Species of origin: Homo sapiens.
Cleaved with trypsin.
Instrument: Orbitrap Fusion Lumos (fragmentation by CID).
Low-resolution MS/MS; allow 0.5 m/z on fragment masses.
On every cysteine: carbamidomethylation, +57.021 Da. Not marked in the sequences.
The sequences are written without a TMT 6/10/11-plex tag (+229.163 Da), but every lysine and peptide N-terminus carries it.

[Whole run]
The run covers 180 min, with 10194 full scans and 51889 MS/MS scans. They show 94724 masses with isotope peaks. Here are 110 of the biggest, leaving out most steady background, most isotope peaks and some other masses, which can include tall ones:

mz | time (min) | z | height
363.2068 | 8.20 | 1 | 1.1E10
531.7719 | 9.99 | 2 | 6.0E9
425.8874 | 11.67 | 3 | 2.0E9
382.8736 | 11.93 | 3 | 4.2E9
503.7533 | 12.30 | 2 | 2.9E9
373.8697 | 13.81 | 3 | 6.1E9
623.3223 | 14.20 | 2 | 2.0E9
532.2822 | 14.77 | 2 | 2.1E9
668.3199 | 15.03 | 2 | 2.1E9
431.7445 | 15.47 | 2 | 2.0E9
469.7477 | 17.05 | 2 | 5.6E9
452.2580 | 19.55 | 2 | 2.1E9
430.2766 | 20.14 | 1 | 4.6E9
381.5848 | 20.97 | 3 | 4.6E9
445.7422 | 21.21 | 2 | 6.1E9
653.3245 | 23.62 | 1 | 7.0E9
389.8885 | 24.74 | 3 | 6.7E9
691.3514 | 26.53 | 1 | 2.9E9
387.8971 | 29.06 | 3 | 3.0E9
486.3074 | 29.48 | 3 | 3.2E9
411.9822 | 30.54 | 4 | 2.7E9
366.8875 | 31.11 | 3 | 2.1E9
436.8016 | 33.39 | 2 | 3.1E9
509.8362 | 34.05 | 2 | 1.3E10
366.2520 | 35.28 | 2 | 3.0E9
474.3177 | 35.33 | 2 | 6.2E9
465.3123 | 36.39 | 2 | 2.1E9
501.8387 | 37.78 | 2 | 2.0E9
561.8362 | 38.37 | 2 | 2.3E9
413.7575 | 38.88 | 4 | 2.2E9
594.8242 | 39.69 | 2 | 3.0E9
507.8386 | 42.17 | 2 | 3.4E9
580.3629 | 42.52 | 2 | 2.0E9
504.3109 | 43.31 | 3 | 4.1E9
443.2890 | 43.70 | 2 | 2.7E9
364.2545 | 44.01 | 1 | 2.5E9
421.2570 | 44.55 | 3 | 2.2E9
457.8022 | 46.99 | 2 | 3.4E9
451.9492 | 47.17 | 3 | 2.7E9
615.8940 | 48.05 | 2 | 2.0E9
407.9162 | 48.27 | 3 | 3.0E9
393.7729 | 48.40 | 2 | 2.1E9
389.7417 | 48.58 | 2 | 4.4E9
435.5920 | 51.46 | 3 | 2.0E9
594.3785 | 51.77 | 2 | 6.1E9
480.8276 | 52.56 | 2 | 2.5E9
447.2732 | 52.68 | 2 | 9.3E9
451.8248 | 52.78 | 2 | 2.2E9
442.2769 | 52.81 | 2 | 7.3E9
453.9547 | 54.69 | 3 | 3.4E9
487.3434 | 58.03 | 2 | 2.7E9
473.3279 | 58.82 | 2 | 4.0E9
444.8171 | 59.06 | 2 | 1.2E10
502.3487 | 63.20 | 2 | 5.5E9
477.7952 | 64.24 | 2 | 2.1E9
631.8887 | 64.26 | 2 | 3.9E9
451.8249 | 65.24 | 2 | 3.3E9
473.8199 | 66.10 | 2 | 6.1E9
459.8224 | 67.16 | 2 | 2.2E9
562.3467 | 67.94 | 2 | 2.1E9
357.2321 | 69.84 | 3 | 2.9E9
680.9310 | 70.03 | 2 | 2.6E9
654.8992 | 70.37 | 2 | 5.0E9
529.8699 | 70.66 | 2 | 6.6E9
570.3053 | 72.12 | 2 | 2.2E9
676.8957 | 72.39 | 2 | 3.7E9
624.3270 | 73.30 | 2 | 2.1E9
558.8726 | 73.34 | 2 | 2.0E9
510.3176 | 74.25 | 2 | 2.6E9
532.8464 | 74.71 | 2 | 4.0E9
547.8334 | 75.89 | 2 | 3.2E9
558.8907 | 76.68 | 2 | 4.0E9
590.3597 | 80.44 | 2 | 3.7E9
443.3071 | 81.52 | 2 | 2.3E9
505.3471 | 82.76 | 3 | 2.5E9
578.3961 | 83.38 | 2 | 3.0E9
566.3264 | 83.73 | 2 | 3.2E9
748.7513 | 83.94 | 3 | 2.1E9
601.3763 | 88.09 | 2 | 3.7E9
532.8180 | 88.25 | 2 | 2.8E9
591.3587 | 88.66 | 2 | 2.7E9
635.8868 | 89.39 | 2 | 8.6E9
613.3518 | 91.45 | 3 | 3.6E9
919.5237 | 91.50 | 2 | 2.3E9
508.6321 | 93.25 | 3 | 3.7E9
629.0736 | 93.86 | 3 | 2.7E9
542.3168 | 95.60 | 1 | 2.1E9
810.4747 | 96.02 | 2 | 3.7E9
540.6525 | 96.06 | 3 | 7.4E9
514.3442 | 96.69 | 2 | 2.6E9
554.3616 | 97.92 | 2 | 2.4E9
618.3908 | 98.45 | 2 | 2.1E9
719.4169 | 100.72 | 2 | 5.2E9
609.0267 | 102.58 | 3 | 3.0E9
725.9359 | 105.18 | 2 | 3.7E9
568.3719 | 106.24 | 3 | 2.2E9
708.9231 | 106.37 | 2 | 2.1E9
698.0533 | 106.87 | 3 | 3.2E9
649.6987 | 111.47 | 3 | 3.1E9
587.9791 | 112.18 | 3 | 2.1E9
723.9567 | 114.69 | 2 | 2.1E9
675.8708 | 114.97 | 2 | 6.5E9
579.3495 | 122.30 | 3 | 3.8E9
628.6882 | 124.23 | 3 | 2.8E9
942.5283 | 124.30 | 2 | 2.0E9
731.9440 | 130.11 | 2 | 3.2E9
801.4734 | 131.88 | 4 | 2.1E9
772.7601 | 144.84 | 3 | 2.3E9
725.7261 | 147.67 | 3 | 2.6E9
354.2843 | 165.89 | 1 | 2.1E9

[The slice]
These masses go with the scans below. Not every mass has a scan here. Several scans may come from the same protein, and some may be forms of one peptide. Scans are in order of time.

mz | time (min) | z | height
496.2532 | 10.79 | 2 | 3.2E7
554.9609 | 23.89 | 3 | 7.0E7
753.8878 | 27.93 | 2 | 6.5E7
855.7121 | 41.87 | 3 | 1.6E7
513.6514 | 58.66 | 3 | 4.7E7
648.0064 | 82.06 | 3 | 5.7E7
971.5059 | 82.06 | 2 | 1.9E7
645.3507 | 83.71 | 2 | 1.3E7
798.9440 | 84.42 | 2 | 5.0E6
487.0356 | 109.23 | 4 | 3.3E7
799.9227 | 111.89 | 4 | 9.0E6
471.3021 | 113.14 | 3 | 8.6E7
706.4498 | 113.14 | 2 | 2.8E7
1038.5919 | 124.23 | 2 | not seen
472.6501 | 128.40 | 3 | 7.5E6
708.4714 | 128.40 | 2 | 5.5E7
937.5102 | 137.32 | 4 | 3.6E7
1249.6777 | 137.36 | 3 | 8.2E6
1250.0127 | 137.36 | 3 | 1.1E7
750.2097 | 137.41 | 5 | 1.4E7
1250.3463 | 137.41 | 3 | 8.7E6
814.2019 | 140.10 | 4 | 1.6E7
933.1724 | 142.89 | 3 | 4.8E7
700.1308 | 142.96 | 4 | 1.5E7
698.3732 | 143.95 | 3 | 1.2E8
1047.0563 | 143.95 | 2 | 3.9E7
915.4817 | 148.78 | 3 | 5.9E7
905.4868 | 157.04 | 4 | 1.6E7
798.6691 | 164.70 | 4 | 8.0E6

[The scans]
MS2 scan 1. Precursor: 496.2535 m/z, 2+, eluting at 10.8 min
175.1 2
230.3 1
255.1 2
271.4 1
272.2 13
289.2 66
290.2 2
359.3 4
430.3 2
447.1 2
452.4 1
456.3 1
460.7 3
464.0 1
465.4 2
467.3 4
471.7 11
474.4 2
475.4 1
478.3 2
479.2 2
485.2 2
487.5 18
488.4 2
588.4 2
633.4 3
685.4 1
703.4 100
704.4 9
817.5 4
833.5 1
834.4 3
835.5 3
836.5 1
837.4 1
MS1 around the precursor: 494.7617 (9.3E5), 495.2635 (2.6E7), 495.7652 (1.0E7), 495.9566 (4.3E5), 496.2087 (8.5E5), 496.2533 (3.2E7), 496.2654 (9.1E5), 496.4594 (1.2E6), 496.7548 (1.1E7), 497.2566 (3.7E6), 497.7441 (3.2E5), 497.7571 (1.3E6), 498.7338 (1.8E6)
Peak identities: 175.1 -> y1 | 289.2 -> y2 | 633.4 -> y6 | 359.3 -> b1 | 588.4 -> b4 | 703.4 -> b5 | 817.5 -> b6 | 272.2 -> y2-NH3 | 487.5 -> precursor-H2O++ | 704.4 -> b5 13C
Hits:
1. EAGTDNR (very high, 99%)
Source protein: tRNA (adenine(58)-N(1))-methyltransferase non-catalytic subunit TRM6 (TRMT6, Q9UJA5)

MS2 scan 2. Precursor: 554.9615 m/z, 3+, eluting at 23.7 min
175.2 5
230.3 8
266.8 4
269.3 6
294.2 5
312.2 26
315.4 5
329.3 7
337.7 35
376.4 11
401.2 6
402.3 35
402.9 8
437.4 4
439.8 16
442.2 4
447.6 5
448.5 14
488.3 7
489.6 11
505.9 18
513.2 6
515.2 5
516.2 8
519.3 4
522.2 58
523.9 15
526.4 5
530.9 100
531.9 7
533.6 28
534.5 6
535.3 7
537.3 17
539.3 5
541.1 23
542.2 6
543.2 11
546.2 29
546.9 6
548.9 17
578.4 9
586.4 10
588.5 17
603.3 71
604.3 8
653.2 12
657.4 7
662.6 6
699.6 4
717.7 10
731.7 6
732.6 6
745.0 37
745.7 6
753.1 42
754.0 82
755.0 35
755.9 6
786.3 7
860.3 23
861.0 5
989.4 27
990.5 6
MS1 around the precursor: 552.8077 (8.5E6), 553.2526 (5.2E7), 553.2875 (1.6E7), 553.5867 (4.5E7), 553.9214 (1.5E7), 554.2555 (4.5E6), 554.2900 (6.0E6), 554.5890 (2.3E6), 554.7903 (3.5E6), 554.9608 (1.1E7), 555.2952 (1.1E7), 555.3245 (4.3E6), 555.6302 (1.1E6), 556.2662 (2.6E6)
Peak identities: 175.2 -> y1 | 266.8 -> y2++ | 337.7 -> y4++ | 402.3 -> y5++ | 588.5 -> y8++ | 653.2 -> y9++ | 488.3 -> b2 | 860.3 -> b5 | 989.4 -> b6 | 745.0 -> b9++ | 586.4 -> y3-NH3 | 657.4 -> y4-NH3 | 530.9 -> y7++ or b7++ | 603.3 -> y3 or b3 | 548.9 -> precursor-H2O+++ | 990.5 -> b6 13C
Hits:
1. EEDQEEAAKR (very high, 99%)
Source protein: Ribosome biogenesis regulatory protein homolog (RRS1, Q15050)

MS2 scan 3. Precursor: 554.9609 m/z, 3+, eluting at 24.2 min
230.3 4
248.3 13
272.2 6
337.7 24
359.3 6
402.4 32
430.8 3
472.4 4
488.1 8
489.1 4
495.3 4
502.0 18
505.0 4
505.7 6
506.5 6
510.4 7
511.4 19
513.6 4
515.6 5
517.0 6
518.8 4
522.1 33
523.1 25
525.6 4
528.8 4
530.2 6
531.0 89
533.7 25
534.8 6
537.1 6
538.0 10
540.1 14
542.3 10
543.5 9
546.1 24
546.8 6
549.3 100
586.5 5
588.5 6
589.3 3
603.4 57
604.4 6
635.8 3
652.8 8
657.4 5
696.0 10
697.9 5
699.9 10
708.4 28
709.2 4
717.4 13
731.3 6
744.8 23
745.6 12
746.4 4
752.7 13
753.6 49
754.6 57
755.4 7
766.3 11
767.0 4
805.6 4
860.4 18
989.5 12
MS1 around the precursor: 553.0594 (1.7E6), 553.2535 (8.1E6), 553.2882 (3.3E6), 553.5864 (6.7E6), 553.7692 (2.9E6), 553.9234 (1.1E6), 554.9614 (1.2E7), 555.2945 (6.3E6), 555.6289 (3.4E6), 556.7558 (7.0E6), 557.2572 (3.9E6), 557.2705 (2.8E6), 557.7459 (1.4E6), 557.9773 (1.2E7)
The same precursor as scan 2. The peaks in common include scan 2's b2, b5, b6, b9++, y4++, y5++, y8++ and y9++.
Peak identities: 337.7 -> y4++ | 402.4 -> y5++ | 588.5 -> y8++ | 652.8 -> y9++ | 359.3 -> b1 | 488.1 -> b2 | 731.3 -> b4 | 860.4 -> b5 | 430.8 -> b5++ | 989.5 -> b6 | 495.3 -> b6++ | 744.8 -> b9++ | 657.4 -> y4-NH3 | 522.1 -> b7-H2O++ or y7-H2O++ | 531.0 -> y7++ or b7++ | 603.4 -> y3 or b3 | 549.3 -> precursor-H2O+++
Hits:
1. EEDQEEAAKR (very high, 99%)
Source protein: Ribosome biogenesis regulatory protein homolog (RRS1, Q15050)

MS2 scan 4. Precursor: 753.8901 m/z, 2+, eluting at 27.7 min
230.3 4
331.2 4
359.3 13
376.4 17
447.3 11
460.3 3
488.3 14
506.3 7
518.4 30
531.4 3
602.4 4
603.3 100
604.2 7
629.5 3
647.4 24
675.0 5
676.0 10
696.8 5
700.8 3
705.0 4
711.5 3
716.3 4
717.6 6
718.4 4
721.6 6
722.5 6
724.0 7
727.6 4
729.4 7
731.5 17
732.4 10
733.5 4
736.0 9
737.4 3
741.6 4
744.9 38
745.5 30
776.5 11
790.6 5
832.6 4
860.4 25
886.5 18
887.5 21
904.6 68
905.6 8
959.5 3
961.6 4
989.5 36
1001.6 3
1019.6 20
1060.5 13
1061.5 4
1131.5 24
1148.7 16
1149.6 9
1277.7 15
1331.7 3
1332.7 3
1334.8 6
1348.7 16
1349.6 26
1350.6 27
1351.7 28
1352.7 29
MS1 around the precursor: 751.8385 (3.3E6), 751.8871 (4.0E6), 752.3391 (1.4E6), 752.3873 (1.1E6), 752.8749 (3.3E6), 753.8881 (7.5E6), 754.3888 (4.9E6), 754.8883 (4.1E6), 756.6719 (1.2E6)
Relative to scan 3, the neutral mass is about 156.10 Da lighter. The peaks in common include scan 3's b1, b2, b4, b5 and b6.
Peak identities: 376.4 -> y1 | 447.3 -> y2 | 518.4 -> y3 | 647.4 -> y4 | 776.5 -> y5 | 904.6 -> y6 | 1019.6 -> y7 | 1148.7 -> y8 | 359.3 -> b1 | 488.3 -> b2 | 603.3 -> b3 | 731.5 -> b4 | 860.4 -> b5 | 989.5 -> b6 | 1060.5 -> b7 | 1131.5 -> b8 | 629.5 -> y4-H2O | 886.5 -> y6-H2O | 887.5 -> y6-NH3 | 1001.6 -> y7-H2O | 331.2 -> a1 | 460.3 -> a2 | 961.6 -> a6 | 744.9 -> precursor-H2O++ | 604.2 -> b3 13C | 905.6 -> y6 13C | 1061.5 -> b7 13C | 1149.6 -> y8 13C
Hits:
1. EEDQEEAAK (very high, 99%)
Source protein: Ribosome biogenesis regulatory protein homolog (RRS1, Q15050)

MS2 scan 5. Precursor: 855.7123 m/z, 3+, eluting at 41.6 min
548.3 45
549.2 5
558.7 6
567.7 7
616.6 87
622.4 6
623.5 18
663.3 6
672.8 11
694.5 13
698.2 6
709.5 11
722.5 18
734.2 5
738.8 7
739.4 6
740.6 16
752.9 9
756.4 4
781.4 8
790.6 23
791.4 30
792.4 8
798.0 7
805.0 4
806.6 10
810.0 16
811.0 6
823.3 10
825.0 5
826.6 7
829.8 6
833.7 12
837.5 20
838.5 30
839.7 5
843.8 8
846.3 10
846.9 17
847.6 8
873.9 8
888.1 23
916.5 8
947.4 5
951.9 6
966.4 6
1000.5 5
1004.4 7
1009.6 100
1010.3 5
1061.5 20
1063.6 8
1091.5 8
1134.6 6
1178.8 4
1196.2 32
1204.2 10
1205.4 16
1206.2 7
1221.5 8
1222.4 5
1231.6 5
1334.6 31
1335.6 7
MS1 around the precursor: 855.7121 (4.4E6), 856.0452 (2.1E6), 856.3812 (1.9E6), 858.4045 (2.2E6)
Peak identities: 548.3 -> y6 | 663.3 -> y7 | 791.4 -> y9 | 947.4 -> y11 | 1004.4 -> y12 | 1061.5 -> y13 | 1221.5 -> y14 | 1334.6 -> y15 | 740.6 -> b5 | 1231.6 -> b9 | 616.6 -> b9++ | 672.8 -> b10++ | 752.9 -> b11++ | 810.0 -> b13++ | 838.5 -> b14++ | 888.1 -> b15++ | 916.5 -> b16++ | 1009.6 -> b18++ | 1196.2 -> b23++ | 722.5 -> b5-H2O | 549.2 -> y6 13C | 792.4 -> y9 13C | 1222.4 -> y14 13C | 1335.6 -> y15 13C
Hits:
1. GREPASCEDLCGGGVGADGGGSDR (very high, 99%)
Source protein: Myosin light chain kinase, smooth muscle (MYLK, Q15746)

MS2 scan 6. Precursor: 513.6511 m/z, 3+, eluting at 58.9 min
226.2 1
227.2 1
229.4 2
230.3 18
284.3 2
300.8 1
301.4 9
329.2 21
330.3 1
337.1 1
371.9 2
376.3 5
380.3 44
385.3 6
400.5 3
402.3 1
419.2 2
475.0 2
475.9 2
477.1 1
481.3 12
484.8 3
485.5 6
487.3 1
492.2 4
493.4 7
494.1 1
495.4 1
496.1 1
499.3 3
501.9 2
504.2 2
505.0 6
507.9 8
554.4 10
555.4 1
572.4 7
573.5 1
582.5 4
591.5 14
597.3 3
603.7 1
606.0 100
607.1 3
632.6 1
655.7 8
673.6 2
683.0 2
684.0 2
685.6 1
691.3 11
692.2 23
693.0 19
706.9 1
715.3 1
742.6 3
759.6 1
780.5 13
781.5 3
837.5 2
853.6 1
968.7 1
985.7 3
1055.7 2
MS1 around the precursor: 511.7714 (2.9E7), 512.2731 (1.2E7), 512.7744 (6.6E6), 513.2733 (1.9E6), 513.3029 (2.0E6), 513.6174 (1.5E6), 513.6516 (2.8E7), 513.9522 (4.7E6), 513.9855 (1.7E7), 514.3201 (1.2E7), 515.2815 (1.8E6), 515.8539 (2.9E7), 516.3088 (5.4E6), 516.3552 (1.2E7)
Peak identities: 376.3 -> y1 | 380.3 -> y5++ | 985.7 -> y7 | 493.4 -> y7++ | 606.0 -> y9++ | 329.2 -> b1 | 554.4 -> b3 | 780.5 -> b5 | 837.5 -> b6 | 475.9 -> b7++ | 582.5 -> b9++ | 572.4 -> y3-NH3 | 742.6 -> y5-NH3 | 301.4 -> a1 | 507.9 -> precursor-H2O+++ | 555.4 -> b3 13C | 573.5 -> y3-NH3 13C | 781.5 -> b5 13C
Hits:
1. VPQPEGLGRK (very high, 99%)
Source protein: Isoform 4 of Plectin (PLEC, Q15149-4)

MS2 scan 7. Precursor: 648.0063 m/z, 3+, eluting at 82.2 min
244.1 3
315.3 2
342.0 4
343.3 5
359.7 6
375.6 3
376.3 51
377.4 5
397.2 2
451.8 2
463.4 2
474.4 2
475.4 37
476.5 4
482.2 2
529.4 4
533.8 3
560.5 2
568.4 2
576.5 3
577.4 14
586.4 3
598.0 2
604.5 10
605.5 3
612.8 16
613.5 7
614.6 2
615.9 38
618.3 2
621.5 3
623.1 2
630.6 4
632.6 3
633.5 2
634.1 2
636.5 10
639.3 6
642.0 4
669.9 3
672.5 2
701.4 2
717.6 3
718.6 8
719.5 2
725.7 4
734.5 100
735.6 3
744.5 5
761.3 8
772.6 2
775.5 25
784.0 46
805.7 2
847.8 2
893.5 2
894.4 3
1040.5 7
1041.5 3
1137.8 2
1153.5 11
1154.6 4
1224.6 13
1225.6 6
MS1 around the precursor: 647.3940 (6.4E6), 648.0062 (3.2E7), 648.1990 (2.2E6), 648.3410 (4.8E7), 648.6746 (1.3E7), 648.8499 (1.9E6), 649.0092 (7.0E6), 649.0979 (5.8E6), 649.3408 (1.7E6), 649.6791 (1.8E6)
Peak identities: 376.3 -> y1 | 604.5 -> y3 | 718.6 -> y4 | 451.8 -> y6++ | 761.3 -> b5 | 1040.5 -> b7 | 1153.5 -> b8 | 577.4 -> b8++ | 1224.6 -> b9 | 612.8 -> b9++ | 669.9 -> b10++ | 784.0 -> b12++ | 586.4 -> y3-H2O | 701.4 -> y4-NH3 | 734.5 -> y11-H2O++ | 894.4 -> b6-H2O | 377.4 -> y1 13C | 605.5 -> y3 13C | 719.5 -> y4 13C | 1041.5 -> b7 13C | 1154.6 -> b8 13C | 1225.6 -> b9 13C
Hits:
1. QVCSGEQLANLDK with a sodium ion in place of a proton (+21.982 Da) (unlocalised) (high, 90%)
Source protein: Exocyst complex component 5 (EXOC5, O00471)

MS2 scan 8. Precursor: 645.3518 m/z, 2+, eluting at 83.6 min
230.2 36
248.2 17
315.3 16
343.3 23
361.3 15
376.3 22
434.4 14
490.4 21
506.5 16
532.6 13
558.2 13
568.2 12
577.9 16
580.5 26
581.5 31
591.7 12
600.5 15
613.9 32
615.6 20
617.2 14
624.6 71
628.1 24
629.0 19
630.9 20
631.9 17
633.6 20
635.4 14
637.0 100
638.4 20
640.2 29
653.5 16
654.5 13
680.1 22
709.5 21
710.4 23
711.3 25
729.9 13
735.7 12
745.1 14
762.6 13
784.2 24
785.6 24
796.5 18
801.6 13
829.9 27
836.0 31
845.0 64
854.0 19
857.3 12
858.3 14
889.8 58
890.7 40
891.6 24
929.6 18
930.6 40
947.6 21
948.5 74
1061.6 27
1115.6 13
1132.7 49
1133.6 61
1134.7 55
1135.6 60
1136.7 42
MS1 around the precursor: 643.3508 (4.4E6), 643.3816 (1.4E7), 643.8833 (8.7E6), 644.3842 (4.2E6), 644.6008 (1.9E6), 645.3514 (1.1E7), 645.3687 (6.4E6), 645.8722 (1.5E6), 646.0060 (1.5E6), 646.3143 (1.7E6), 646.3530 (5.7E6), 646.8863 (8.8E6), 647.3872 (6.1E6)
Peak identities: 376.3 -> y1 | 580.5 -> y3 | 709.5 -> y4 | 929.6 -> y6 | 361.3 -> b1 | 581.5 -> b3 | 710.4 -> b4 | 857.3 -> b5
Hits:
1. MGYEFGK (high, 90%)
Source protein: Zinc finger CCCH-type with G patch domain-containing protein (ZGPAT, Q8N5A5)

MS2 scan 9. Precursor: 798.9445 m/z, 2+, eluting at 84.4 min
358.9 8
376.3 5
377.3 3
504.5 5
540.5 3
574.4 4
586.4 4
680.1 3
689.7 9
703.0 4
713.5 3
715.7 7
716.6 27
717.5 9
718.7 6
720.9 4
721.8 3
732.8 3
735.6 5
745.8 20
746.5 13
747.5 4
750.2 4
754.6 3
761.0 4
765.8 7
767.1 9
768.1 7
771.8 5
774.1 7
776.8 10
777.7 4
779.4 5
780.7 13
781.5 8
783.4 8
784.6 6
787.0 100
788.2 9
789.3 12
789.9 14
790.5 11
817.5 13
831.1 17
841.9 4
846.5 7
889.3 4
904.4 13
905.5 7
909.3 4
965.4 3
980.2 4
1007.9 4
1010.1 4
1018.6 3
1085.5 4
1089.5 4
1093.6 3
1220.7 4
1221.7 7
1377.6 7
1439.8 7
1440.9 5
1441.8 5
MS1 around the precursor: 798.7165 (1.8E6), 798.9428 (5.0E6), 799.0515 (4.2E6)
Peak identities: 376.3 -> y1 | 504.5 -> y2 | 1089.5 -> y7 | 1220.7 -> y8 | 1093.6 -> b7 | 1221.7 -> b8 | 789.9 -> precursor-H2O++
Hits:
1. FMEQNTLQK (high, 90%)
Source protein: Zinc finger protein 581 (ZNF581, Q9P0T4)

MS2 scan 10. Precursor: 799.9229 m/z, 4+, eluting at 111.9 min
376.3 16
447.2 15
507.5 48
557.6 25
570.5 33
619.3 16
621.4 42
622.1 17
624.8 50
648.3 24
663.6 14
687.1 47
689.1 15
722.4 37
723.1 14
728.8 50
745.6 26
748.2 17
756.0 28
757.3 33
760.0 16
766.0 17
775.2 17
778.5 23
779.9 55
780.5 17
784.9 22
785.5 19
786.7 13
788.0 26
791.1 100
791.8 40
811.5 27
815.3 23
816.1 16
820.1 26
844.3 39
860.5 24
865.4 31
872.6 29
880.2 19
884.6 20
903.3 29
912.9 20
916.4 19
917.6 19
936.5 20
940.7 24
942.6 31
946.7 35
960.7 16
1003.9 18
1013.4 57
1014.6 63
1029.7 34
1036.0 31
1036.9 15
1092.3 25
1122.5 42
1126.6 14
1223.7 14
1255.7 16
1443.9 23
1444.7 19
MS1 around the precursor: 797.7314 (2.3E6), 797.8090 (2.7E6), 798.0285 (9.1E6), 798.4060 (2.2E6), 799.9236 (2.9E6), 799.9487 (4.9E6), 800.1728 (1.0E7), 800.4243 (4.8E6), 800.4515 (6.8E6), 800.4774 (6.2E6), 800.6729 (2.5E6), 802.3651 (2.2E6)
Peak identities: 447.2 -> y4 | 811.5 -> y7 | 942.6 -> y8 | 1013.4 -> y9 | 1126.6 -> y10 | 663.6 -> y12++ | 820.1 -> y15++ | 912.9 -> y17++ | 1092.3 -> y20++ | 1014.6 -> b5 | 557.6 -> b6++ | 621.4 -> b7++ | 687.1 -> b8++ | 1443.9 -> b9 | 722.4 -> b9++ | 779.9 -> b10++ | 872.6 -> b12++ | 936.5 -> b13++ | 1036.0 -> b15++ | 946.7 -> b22+++ | 884.6 -> b4-NH3 | 1223.7 -> b7-H2O | 1444.7 -> b9 13C
Hits:
1. KENALVQMADANQAQLAMNHLSGQR (very high, 99%)
Source protein: Polypyrimidine tract-binding protein 3 (PTBP3, O95758)

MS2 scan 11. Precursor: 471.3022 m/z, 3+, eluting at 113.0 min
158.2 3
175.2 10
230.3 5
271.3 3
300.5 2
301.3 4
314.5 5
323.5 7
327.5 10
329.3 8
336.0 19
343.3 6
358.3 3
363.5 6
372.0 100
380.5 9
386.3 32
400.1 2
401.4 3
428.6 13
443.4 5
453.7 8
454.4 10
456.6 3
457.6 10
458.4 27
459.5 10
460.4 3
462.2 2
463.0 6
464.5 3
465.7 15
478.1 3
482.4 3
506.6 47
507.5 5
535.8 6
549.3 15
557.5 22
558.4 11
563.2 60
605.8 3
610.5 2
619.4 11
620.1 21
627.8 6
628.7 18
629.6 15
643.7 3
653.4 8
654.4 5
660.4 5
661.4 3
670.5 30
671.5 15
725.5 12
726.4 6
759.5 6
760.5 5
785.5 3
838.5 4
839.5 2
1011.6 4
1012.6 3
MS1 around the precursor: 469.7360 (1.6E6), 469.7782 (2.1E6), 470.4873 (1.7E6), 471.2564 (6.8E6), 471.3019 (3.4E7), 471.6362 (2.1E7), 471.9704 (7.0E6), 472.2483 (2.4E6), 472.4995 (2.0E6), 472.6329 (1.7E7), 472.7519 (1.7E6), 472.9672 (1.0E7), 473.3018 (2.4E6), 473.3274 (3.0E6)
Peak identities: 175.2 -> y1 | 401.4 -> y3 | 458.4 -> y4 | 557.5 -> y5 | 670.5 -> y6 | 336.0 -> y6++ | 785.5 -> y7 | 457.6 -> y8++ | 386.3 -> b1 | 372.0 -> b4++ | 428.6 -> b5++ | 478.1 -> b6++ | 1011.6 -> b7 | 506.6 -> b7++ | 563.2 -> b8++ | 619.4 -> b9++ | 158.2 -> y1-NH3 | 482.4 -> b2-NH3 | 725.5 -> b4-NH3 | 838.5 -> b5-NH3 | 358.3 -> a1 | 465.7 -> precursor-H2O+++ | 459.5 -> y4 13C | 558.4 -> y5 13C | 671.5 -> y6 13C | 726.4 -> b4-NH3 13C | 839.5 -> b5-NH3 13C
Hits:
1. RIQDIVGILR (very high, 99%)
Source protein: 28S rRNA (cytosine(4447)-C(5))-methyltransferase (NOP2, P46087)

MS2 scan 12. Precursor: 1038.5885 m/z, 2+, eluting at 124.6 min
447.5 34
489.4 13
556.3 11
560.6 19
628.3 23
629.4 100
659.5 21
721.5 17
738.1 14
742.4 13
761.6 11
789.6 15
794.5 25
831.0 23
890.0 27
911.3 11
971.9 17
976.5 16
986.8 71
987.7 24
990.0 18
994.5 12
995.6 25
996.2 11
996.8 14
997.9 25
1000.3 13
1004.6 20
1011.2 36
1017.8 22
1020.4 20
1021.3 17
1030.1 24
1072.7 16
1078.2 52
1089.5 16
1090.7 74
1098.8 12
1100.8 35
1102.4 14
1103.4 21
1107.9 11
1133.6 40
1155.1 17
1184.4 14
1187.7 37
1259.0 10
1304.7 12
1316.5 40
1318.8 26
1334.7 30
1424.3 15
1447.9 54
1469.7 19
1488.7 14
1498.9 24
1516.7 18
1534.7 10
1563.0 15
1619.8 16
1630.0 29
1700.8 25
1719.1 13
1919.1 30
Peak identities: 447.5 -> y2 | 560.6 -> y3 | 659.5 -> y4 | 986.8 -> y7 | 1100.8 -> y8 | 1334.7 -> y10 | 1447.9 -> y11 | 1563.0 -> y12 | 1619.8 -> y13 | 1719.1 -> y14 | 629.4 -> b4 | 742.4 -> b5 | 976.5 -> b7 | 1090.7 -> b8 | 1316.5 -> b10 | 1516.7 -> b12 | 1630.0 -> b13 | 1700.8 -> b14 | 1072.7 -> b8-H2O | 1498.9 -> b12-H2O | 1187.7 -> y9 or b9 | 987.7 -> y7 13C
Hits:
1. QVGDIFSNPETVLAK (very high, 99%)
Source protein: Exocyst complex component 5 (EXOC5, O00471)

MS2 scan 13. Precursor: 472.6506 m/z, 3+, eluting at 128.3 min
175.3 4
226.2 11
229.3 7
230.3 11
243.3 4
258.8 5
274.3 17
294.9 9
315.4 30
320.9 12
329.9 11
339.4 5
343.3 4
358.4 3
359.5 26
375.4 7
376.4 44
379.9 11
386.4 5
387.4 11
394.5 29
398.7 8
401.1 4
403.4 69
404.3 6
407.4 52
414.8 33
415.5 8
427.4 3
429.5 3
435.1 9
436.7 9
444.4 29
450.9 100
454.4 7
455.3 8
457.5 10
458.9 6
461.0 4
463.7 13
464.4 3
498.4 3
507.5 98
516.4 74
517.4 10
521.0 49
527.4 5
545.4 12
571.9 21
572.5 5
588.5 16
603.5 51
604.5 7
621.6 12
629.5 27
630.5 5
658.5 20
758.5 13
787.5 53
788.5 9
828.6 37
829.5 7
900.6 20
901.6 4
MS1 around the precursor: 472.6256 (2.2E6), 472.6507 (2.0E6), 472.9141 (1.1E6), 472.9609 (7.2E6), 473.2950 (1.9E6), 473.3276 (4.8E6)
Peak identities: 175.3 -> y1 | 274.3 -> y2 | 403.4 -> y3 | 516.4 -> y4 | 258.8 -> y4++ | 603.5 -> y5 | 415.5 -> y7++ | 407.4 -> b3++ | 900.6 -> b4 | 450.9 -> b4++ | 507.5 -> b5++ | 571.9 -> b6++ | 621.6 -> b7++ | 386.4 -> y3-NH3 | 404.3 -> y3 13C | 517.4 -> y4 13C | 604.5 -> y5 13C | 901.6 -> b4 13C
Hits:
1. KLLSLEVR (very high, 99%)
Source protein: Tubulin polyglutamylase TTLL5 (TTLL5, Q6EMB2)

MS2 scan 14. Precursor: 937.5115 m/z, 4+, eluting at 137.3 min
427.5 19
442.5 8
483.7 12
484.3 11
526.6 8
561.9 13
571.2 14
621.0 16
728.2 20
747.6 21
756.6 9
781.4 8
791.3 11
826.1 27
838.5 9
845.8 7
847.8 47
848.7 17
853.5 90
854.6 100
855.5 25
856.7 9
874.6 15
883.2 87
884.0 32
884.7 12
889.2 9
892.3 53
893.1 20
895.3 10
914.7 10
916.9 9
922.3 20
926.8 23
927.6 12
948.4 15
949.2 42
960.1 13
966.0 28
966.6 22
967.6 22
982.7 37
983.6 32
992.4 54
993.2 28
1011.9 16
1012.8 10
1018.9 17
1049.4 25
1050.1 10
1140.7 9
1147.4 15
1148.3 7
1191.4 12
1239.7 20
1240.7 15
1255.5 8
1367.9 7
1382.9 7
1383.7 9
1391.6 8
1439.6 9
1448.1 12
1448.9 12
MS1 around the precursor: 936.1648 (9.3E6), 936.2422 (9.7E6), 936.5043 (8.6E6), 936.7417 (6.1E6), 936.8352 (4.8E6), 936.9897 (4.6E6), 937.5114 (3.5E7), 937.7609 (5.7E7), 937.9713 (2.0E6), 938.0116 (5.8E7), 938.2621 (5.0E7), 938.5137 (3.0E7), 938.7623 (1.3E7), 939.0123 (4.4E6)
Peak identities: 484.3 -> y4 | 756.6 -> y7 | 853.5 -> y8 | 427.5 -> y8++ | 966.6 -> y9 | 826.1 -> y16++ | 854.6 -> y17++ | 883.2 -> y18++ | 926.8 -> y19++ | 1147.4 -> y24++ | 1383.7 -> y29++ | 442.5 -> b7++ | 982.7 -> b8 | 1140.7 -> b10 | 1239.7 -> b11 | 1367.9 -> b12 | 892.3 -> b17++ | 992.4 -> b19++ | 1049.4 -> b21++ | 1391.6 -> b28++ | 1448.1 -> b29++ | 1240.7 -> b11 13C
Hits:
1. AQAALQAVSAVQSGSLALSGGPSNEGTVLPGQSPVLR (high, 90%)
Source protein: Polypyrimidine tract-binding protein 3 (PTBP3, O95758)

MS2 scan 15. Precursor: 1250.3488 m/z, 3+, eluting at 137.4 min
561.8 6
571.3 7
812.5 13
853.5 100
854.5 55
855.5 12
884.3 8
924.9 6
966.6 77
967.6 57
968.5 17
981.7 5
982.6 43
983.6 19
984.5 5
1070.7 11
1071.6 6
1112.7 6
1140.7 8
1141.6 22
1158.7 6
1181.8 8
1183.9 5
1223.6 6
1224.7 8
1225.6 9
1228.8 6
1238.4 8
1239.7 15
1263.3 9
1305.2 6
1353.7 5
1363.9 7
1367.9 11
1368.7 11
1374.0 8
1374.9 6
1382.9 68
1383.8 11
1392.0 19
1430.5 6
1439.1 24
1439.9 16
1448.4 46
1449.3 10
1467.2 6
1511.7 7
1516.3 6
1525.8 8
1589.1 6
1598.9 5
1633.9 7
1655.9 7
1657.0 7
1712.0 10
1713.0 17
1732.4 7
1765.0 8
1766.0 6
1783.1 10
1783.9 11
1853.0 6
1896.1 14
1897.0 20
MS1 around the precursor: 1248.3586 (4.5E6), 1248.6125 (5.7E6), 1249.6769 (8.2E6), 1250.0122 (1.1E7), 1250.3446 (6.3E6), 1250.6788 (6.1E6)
Peak identities: 853.5 -> y8 | 966.6 -> y9 | 1223.6 -> y12 | 1853.0 -> y19 | 812.5 -> b6 | 982.6 -> b8 | 1140.7 -> b10 | 1239.7 -> b11 | 1367.9 -> b12 | 1598.9 -> b15 | 1712.0 -> b16 | 1783.1 -> b17 | 1896.1 -> b18 | 1263.3 -> b25++ | 1392.0 -> b28++ | 1448.4 -> b29++ | 1633.9 -> y16-H2O | 1765.0 -> b17-H2O | 1382.9 -> b28-H2O++ | 1516.3 -> b31-H2O++ | 1112.7 -> a10 | 854.5 -> y8 13C | 967.6 -> y9 13C | 1368.7 -> b12 13C | 1783.9 -> b17 13C
Hits:
1. AQAALQAVSAVQSGSLALSGGPSN[Deamidated]EGTVLPGQSPVLR with an M+1 precursor (low, 55%)
2. AQAALQAVSAVQSGSLALSGGPSNEGTVLPGQSPVLR with an M+2 precursor (very low, 20%)
3. AQAALQAVSAVQ[Deamidated]SGSLALSGGPSNEGTVLPGQSPVLR with an M+1 precursor (very low, 15%)
Source protein: Polypyrimidine tract-binding protein 3 (PTBP3, O95758)

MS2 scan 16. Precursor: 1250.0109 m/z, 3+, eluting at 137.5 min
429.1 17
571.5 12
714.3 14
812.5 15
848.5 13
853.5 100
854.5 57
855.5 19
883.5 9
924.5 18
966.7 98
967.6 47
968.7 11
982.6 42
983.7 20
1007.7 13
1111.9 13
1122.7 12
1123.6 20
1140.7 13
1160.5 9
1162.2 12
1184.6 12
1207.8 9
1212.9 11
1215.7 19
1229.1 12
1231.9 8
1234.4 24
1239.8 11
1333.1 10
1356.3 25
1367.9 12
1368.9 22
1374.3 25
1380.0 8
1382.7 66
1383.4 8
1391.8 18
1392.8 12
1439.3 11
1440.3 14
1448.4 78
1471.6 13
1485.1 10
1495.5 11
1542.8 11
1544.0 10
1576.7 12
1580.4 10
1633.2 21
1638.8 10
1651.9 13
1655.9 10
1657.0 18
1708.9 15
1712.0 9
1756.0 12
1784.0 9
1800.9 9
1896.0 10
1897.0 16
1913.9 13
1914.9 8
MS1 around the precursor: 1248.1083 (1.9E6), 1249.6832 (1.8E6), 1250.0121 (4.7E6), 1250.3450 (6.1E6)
Against scan 14, this peptide measures about 0.99 Da heavier. Shared peaks include that scan's b8, b10, b11, b12, b28++, b29++, y8 and y9.
Peak identities: 853.5 -> y8 | 966.7 -> y9 | 1651.9 -> y16 | 1708.9 -> y17 | 812.5 -> b6 | 982.6 -> b8 | 1140.7 -> b10 | 1239.8 -> b11 | 1367.9 -> b12 | 1712.0 -> b16 | 1896.0 -> b18 | 1391.8 -> b28++ | 1448.4 -> b29++ | 1122.7 -> b10-H2O | 1123.6 -> b10-NH3 | 1382.7 -> b28-H2O++ | 1439.3 -> b29-H2O++ | 883.5 -> y18++ or b7 | 1580.4 -> b32-H2O++ or y33-H2O++ | 854.5 -> y8 13C | 967.6 -> y9 13C
Hits:
1. AQAALQAVSAVQSGSLALSGGPSN[Deamidated]EGTVLPGQSPVLR (moderate, 65%)
Source protein: Polypyrimidine tract-binding protein 3 (PTBP3, O95758), if the peptide is right

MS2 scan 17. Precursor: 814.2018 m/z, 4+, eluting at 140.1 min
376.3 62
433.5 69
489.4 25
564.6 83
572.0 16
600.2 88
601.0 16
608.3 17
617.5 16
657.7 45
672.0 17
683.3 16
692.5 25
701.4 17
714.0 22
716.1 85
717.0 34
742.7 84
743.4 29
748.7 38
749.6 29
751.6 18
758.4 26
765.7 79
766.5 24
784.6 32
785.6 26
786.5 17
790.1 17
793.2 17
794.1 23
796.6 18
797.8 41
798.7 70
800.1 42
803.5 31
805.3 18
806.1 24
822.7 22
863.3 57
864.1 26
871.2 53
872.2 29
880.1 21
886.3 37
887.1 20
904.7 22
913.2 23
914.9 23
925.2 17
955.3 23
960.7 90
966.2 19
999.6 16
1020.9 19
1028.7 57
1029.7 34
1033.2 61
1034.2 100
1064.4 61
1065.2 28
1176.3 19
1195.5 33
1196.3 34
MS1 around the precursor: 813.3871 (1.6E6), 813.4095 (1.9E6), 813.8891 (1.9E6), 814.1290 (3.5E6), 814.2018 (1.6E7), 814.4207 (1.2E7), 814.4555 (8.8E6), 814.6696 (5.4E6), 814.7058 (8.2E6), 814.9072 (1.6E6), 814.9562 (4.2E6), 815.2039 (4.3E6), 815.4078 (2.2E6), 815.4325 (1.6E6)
Peak identities: 376.3 -> y1 | 904.7 -> y4 | 714.0 -> y8++ | 863.3 -> y11++ | 1020.9 -> y14++ | 1064.4 -> y15++ | 1195.5 -> y17++ | 433.5 -> b3++ | 564.6 -> b5++ | 716.1 -> b8++ | 765.7 -> b9++ | 886.3 -> b11++ | 914.9 -> b12++ | 1028.7 -> b14++
Hits:
1. KYDFDSSEVLQGLDFFGNKK (very high, 99%)
Source protein: Probable ATP-dependent RNA helicase DDX52 (DDX52, Q9Y2R4)

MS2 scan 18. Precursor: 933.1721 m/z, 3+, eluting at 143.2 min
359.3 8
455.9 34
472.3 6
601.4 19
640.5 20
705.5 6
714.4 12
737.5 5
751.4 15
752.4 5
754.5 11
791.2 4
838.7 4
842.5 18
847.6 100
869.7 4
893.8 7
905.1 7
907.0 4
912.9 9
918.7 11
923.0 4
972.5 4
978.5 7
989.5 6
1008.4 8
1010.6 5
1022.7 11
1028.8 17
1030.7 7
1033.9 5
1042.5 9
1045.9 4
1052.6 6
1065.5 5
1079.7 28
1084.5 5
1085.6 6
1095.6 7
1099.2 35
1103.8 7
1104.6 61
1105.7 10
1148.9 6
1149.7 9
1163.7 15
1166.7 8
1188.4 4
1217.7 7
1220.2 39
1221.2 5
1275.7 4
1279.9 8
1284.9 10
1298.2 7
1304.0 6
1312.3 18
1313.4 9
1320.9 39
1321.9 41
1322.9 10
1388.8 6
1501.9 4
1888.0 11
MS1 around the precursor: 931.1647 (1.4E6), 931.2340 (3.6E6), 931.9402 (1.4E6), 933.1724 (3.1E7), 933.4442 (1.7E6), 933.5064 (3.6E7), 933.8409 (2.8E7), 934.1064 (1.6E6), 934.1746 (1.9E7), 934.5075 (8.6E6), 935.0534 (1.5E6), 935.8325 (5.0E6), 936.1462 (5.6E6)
Peak identities: 640.5 -> y6 | 754.5 -> y7 | 455.9 -> y8++ | 705.5 -> y13++ | 791.2 -> y15++ | 847.6 -> y16++ | 905.1 -> y17++ | 978.5 -> y18++ | 1042.5 -> y19++ | 1099.2 -> y20++ | 1163.7 -> y21++ | 1220.2 -> y22++ | 359.3 -> b1 | 472.3 -> b2 | 601.4 -> b3 | 714.4 -> b4 | 842.5 -> b5 | 989.5 -> b6 | 1104.6 -> b7 | 1217.7 -> b8 | 1388.8 -> b10 | 1501.9 -> b11 | 751.4 -> b11++ | 1888.0 -> b15 | 1022.7 -> b16++ | 1079.7 -> b17++ | 1312.3 -> b22++ | 737.5 -> y7-NH3 | 1095.6 -> y10-NH3 | 1166.7 -> y11-NH3 | 838.7 -> y16-H2O++ | 972.5 -> b6-NH3 | 1105.7 -> b7 13C
Hits:
1. ELELQFDLGNLLASDRNPPTGLR (very high, 99%)
Source protein: Ribosome biogenesis regulatory protein homolog (RRS1, Q15050)

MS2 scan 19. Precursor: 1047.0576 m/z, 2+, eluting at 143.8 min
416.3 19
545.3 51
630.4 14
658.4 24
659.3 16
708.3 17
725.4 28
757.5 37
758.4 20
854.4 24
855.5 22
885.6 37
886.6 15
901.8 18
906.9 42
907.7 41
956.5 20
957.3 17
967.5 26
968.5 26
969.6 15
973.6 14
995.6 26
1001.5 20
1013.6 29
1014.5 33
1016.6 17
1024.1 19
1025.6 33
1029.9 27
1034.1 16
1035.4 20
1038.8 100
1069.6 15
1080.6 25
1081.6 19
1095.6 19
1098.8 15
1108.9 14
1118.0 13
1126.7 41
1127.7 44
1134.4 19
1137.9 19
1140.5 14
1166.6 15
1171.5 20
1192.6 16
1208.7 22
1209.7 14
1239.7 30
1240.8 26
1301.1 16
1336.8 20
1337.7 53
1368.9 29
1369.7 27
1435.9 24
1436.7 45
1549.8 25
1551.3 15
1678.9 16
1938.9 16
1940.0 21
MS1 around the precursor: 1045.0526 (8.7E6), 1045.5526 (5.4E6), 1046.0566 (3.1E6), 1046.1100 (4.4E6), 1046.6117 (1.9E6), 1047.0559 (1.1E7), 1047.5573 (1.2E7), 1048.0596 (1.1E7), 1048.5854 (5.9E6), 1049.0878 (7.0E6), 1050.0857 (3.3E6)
Peak identities: 725.4 -> y6 | 854.4 -> y7 | 967.5 -> y8 | 1080.6 -> y9 | 1208.7 -> y10 | 1336.8 -> y11 | 1435.9 -> y12 | 416.3 -> b2 | 545.3 -> b3 | 658.4 -> b4 | 757.5 -> b5 | 885.6 -> b6 | 1013.6 -> b7 | 1126.7 -> b8 | 1239.7 -> b9 | 1368.9 -> b10 | 708.3 -> y6-NH3 | 995.6 -> b7-H2O | 630.4 -> a4 | 758.4 -> b5 13C | 886.6 -> b6 13C | 1081.6 -> y9 13C | 1209.7 -> y10 13C | 1240.8 -> b9 13C | 1369.7 -> b10 13C
Hits:
1. GEEIVQQLIENSTTFR (very high, 99%)
Source protein: tRNA (adenine(58)-N(1))-methyltransferase non-catalytic subunit TRM6 (TRMT6, Q9UJA5)

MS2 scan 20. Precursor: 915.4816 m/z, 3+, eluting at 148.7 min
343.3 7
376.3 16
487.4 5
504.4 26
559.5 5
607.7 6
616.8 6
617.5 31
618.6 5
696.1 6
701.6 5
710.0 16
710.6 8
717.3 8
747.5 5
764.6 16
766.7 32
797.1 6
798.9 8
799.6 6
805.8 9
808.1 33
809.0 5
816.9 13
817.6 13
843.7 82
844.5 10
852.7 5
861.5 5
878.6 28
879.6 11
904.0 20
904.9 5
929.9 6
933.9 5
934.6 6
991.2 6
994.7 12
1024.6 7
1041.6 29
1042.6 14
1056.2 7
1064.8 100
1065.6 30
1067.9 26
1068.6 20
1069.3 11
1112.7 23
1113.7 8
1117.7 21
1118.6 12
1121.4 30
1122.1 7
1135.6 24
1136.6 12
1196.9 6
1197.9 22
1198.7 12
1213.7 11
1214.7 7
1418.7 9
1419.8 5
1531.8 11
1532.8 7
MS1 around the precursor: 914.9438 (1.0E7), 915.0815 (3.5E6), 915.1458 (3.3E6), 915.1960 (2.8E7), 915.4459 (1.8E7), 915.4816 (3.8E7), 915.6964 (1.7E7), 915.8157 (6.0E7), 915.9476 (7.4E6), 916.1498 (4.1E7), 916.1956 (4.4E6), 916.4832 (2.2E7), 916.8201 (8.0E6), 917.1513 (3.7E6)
Peak identities: 376.3 -> y1 | 504.4 -> y2 | 617.5 -> y3 | 764.6 -> y4 | 878.6 -> y5 | 1041.6 -> y6 | 1112.7 -> y7 | 1213.7 -> y8 | 805.8 -> y11++ | 343.3 -> b1 | 1135.6 -> b8 | 1418.7 -> b10 | 710.0 -> b10++ | 1531.8 -> b11 | 766.7 -> b11++ | 816.9 -> b12++ | 852.7 -> b13++ | 933.9 -> b14++ | 991.2 -> b15++ | 1064.8 -> b16++ | 1121.4 -> b17++ | 487.4 -> y2-NH3 | 861.5 -> y5-NH3 | 1024.6 -> y6-NH3 | 808.1 -> b12-H2O++ | 843.7 -> b13-H2O++ | 618.6 -> y3 13C | 879.6 -> y5 13C | 1042.6 -> y6 13C | 1113.7 -> y7 13C | 1136.6 -> b8 13C | 1419.8 -> b10 13C | 1532.8 -> b11 13C
Hits:
1. LPYNTSDDPWLTAYNFLQK (very high, 99%)
Source protein: Phospholipase A-2-activating protein (PLAA, Q9Y263)

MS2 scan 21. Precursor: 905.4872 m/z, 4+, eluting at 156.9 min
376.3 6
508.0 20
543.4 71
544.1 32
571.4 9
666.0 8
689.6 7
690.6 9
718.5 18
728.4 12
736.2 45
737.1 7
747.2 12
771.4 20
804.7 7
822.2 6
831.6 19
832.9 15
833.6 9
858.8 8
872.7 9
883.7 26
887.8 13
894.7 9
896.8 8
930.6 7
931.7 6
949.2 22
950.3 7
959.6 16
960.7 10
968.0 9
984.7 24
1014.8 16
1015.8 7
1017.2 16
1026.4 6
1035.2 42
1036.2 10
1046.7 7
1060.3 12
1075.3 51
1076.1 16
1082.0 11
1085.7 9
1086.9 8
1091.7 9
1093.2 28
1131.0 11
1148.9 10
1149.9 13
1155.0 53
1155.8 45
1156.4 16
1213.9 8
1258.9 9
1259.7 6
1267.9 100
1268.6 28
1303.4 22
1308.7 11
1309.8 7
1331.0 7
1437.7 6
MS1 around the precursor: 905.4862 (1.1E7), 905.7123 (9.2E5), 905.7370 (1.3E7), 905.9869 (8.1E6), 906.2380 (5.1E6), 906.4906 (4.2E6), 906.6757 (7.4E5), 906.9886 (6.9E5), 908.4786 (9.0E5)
Peak identities: 376.3 -> y1 | 1014.8 -> y5 | 508.0 -> y5++ | 1085.7 -> y6 | 736.2 -> y10++ | 804.7 -> y11++ | 883.7 -> y13++ | 949.2 -> y14++ | 984.7 -> y15++ | 1035.2 -> y16++ | 1091.7 -> y17++ | 728.4 -> y17+++ | 1156.4 -> y18++ | 771.4 -> y18+++ | 1213.9 -> y19++ | 858.8 -> y20+++ | 1331.0 -> y21++ | 887.8 -> y21+++ | 968.0 -> y23+++ | 1017.2 -> y24+++ | 1060.3 -> y25+++ | 1093.2 -> y26+++ | 571.4 -> b3 | 718.5 -> b4 | 831.6 -> b5 | 959.6 -> b6 | 1046.7 -> b7 | 1308.7 -> b9 | 1437.7 -> b10 | 1075.3 -> b17++ | 1267.9 -> b21++ | 1303.4 -> b22++ | 1026.4 -> y16-H2O++ | 1258.9 -> b21-H2O++ | 543.4 -> a3 | 690.6 -> y16+++ or a4 | 960.7 -> b6 13C | 1015.8 -> y5 13C | 1309.8 -> b9 13C
Hits:
1. IVEFLQSFDEITAMTGDGVNDAPALKK, carrying a sodium ion in place of a proton (+21.982 Da) at an undetermined site (high, 90%)
Source protein: Sarcoplasmic/endoplasmic reticulum calcium ATPase 2 (ATP2A2, P16615)

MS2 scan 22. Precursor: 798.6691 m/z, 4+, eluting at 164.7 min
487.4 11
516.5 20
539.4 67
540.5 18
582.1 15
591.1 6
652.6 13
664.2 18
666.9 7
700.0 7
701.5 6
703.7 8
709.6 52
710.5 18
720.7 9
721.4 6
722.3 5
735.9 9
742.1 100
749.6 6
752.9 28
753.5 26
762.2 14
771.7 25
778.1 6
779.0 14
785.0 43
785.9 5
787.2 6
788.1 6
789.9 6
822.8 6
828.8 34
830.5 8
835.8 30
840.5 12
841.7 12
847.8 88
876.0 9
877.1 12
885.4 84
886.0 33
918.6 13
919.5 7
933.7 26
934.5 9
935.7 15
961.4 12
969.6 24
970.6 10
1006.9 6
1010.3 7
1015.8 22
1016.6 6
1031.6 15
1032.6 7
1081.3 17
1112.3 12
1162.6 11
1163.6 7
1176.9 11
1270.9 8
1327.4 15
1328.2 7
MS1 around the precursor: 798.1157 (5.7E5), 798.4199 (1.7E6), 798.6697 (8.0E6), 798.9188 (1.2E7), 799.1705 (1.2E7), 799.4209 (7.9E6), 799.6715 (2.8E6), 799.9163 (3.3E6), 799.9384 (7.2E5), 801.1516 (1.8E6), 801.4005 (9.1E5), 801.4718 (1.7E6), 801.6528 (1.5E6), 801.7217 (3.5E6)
Peak identities: 539.4 -> y5 | 652.6 -> y6 | 709.6 -> y7 | 840.5 -> y8 | 969.6 -> y9 | 664.2 -> y10++ | 720.7 -> y11++ | 778.1 -> y12++ | 835.8 -> y13++ | 885.4 -> y14++ | 935.7 -> y15++ | 1015.8 -> y16++ | 1081.3 -> y17++ | 721.4 -> y17+++ | 918.6 -> b6 | 1031.6 -> b7 | 1162.6 -> b8 | 877.1 -> b13++ | 933.7 -> b14++ | 1112.3 -> b15++ | 1176.9 -> b16++ | 1270.9 -> b18++ | 1327.4 -> b19++ | 540.5 -> y5 13C | 710.5 -> y7 13C | 919.5 -> b6 13C | 970.6 -> y9 13C | 1032.6 -> b7 13C | 1163.6 -> b8 13C
Hits:
1. IDMESLLMCTVDDLKEMGIPLGPR (very high, 99%)
Source protein: SEC23-interacting protein (SEC23IP, Q9Y6Y8)

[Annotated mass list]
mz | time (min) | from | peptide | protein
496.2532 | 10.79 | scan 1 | EAGTDNR | TRMT6
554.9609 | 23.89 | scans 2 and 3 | EEDQEEAAKR | RRS1
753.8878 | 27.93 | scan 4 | EEDQEEAAK | RRS1
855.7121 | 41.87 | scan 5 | GREPASCEDLCGGGVGADGGGSDR | MYLK
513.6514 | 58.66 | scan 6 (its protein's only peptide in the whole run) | VPQPEGLGRK | PLEC (rests on one peptide)
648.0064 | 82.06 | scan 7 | QVCSGEQLANLDK plus a sodium ion in place of a proton (+21.982 Da), site not determined | EXOC5
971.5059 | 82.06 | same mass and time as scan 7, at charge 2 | QVCSGEQLANLDK + a sodium ion in place of a proton (+21.982 Da) (site open) | EXOC5
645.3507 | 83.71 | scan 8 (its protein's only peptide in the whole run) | MGYEFGK | ZGPAT (rests on one peptide)
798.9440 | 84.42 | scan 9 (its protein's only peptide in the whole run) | FMEQNTLQK | ZNF581 (rests on one peptide)
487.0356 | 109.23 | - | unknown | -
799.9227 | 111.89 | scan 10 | KENALVQMADANQAQLAMNHLSGQR | PTBP3
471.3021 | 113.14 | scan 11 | RIQDIVGILR | NOP2
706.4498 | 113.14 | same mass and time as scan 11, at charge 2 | RIQDIVGILR | NOP2
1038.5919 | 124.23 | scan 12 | QVGDIFSNPETVLAK | EXOC5
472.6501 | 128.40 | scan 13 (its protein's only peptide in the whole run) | KLLSLEVR | TTLL5 (rests on one peptide)
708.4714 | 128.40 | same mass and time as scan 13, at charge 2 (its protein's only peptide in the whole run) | KLLSLEVR | TTLL5 (rests on one peptide)
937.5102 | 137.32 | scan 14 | AQAALQAVSAVQSGSLALSGGPSNEGTVLPGQSPVLR | PTBP3
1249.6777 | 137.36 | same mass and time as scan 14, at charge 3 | AQAALQAVSAVQSGSLALSGGPSNEGTVLPGQSPVLR | PTBP3
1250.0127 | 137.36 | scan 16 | AQAALQAVSAVQSGSLALSGGPSN[Deamidated]EGTVLPGQSPVLR (uncertain) | PTBP3, if the peptide is right
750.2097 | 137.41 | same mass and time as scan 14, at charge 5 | AQAALQAVSAVQSGSLALSGGPSNEGTVLPGQSPVLR | PTBP3
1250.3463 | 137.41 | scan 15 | AQAALQAVSAVQSGSLALSGGPSN[Deamidated]EGTVLPGQSPVLR with an M+1 precursor (uncertain) | PTBP3
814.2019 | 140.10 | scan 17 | KYDFDSSEVLQGLDFFGNKK | DDX52
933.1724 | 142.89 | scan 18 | ELELQFDLGNLLASDRNPPTGLR | RRS1
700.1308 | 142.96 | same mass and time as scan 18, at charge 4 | ELELQFDLGNLLASDRNPPTGLR | RRS1
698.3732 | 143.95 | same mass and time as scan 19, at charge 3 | GEEIVQQLIENSTTFR | TRMT6
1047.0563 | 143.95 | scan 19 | GEEIVQQLIENSTTFR | TRMT6
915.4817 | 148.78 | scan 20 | LPYNTSDDPWLTAYNFLQK | PLAA
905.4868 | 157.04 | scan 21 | IVEFLQSFDEITAMTGDGVNDAPALKK with a sodium ion in place of a proton (+21.982 Da) (unlocalised) | ATP2A2
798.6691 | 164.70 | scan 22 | IDMESLLMCTVDDLKEMGIPLGPR | SEC23IP

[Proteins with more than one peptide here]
- Scans 1 and 19: 2 peptides of tRNA (adenine(58)-N(1))-methyltransferase non-catalytic subunit TRM6 (TRMT6, Q9UJA5). These scans cover residues 89-95 and 121-136 of its 497 residues.
- Scans 2, 3, 4 and 18: 3 peptides of Ribosome biogenesis regulatory protein homolog (RRS1, Q15050). These scans cover residues 29-51 and 294-303 of its 365 residues.
- Scans 7 and 12: 2 peptides of Exocyst complex component 5 (EXOC5, O00471). These scans cover residues 260-274 and 673-685 of its 708 residues.
- Scans 10, 14 and 15: 2 peptides of Polypyrimidine tract-binding protein 3 (PTBP3, O95758). These scans cover residues 147-183 and 395-419 of its 552 residues. Scan 16 may belong here too.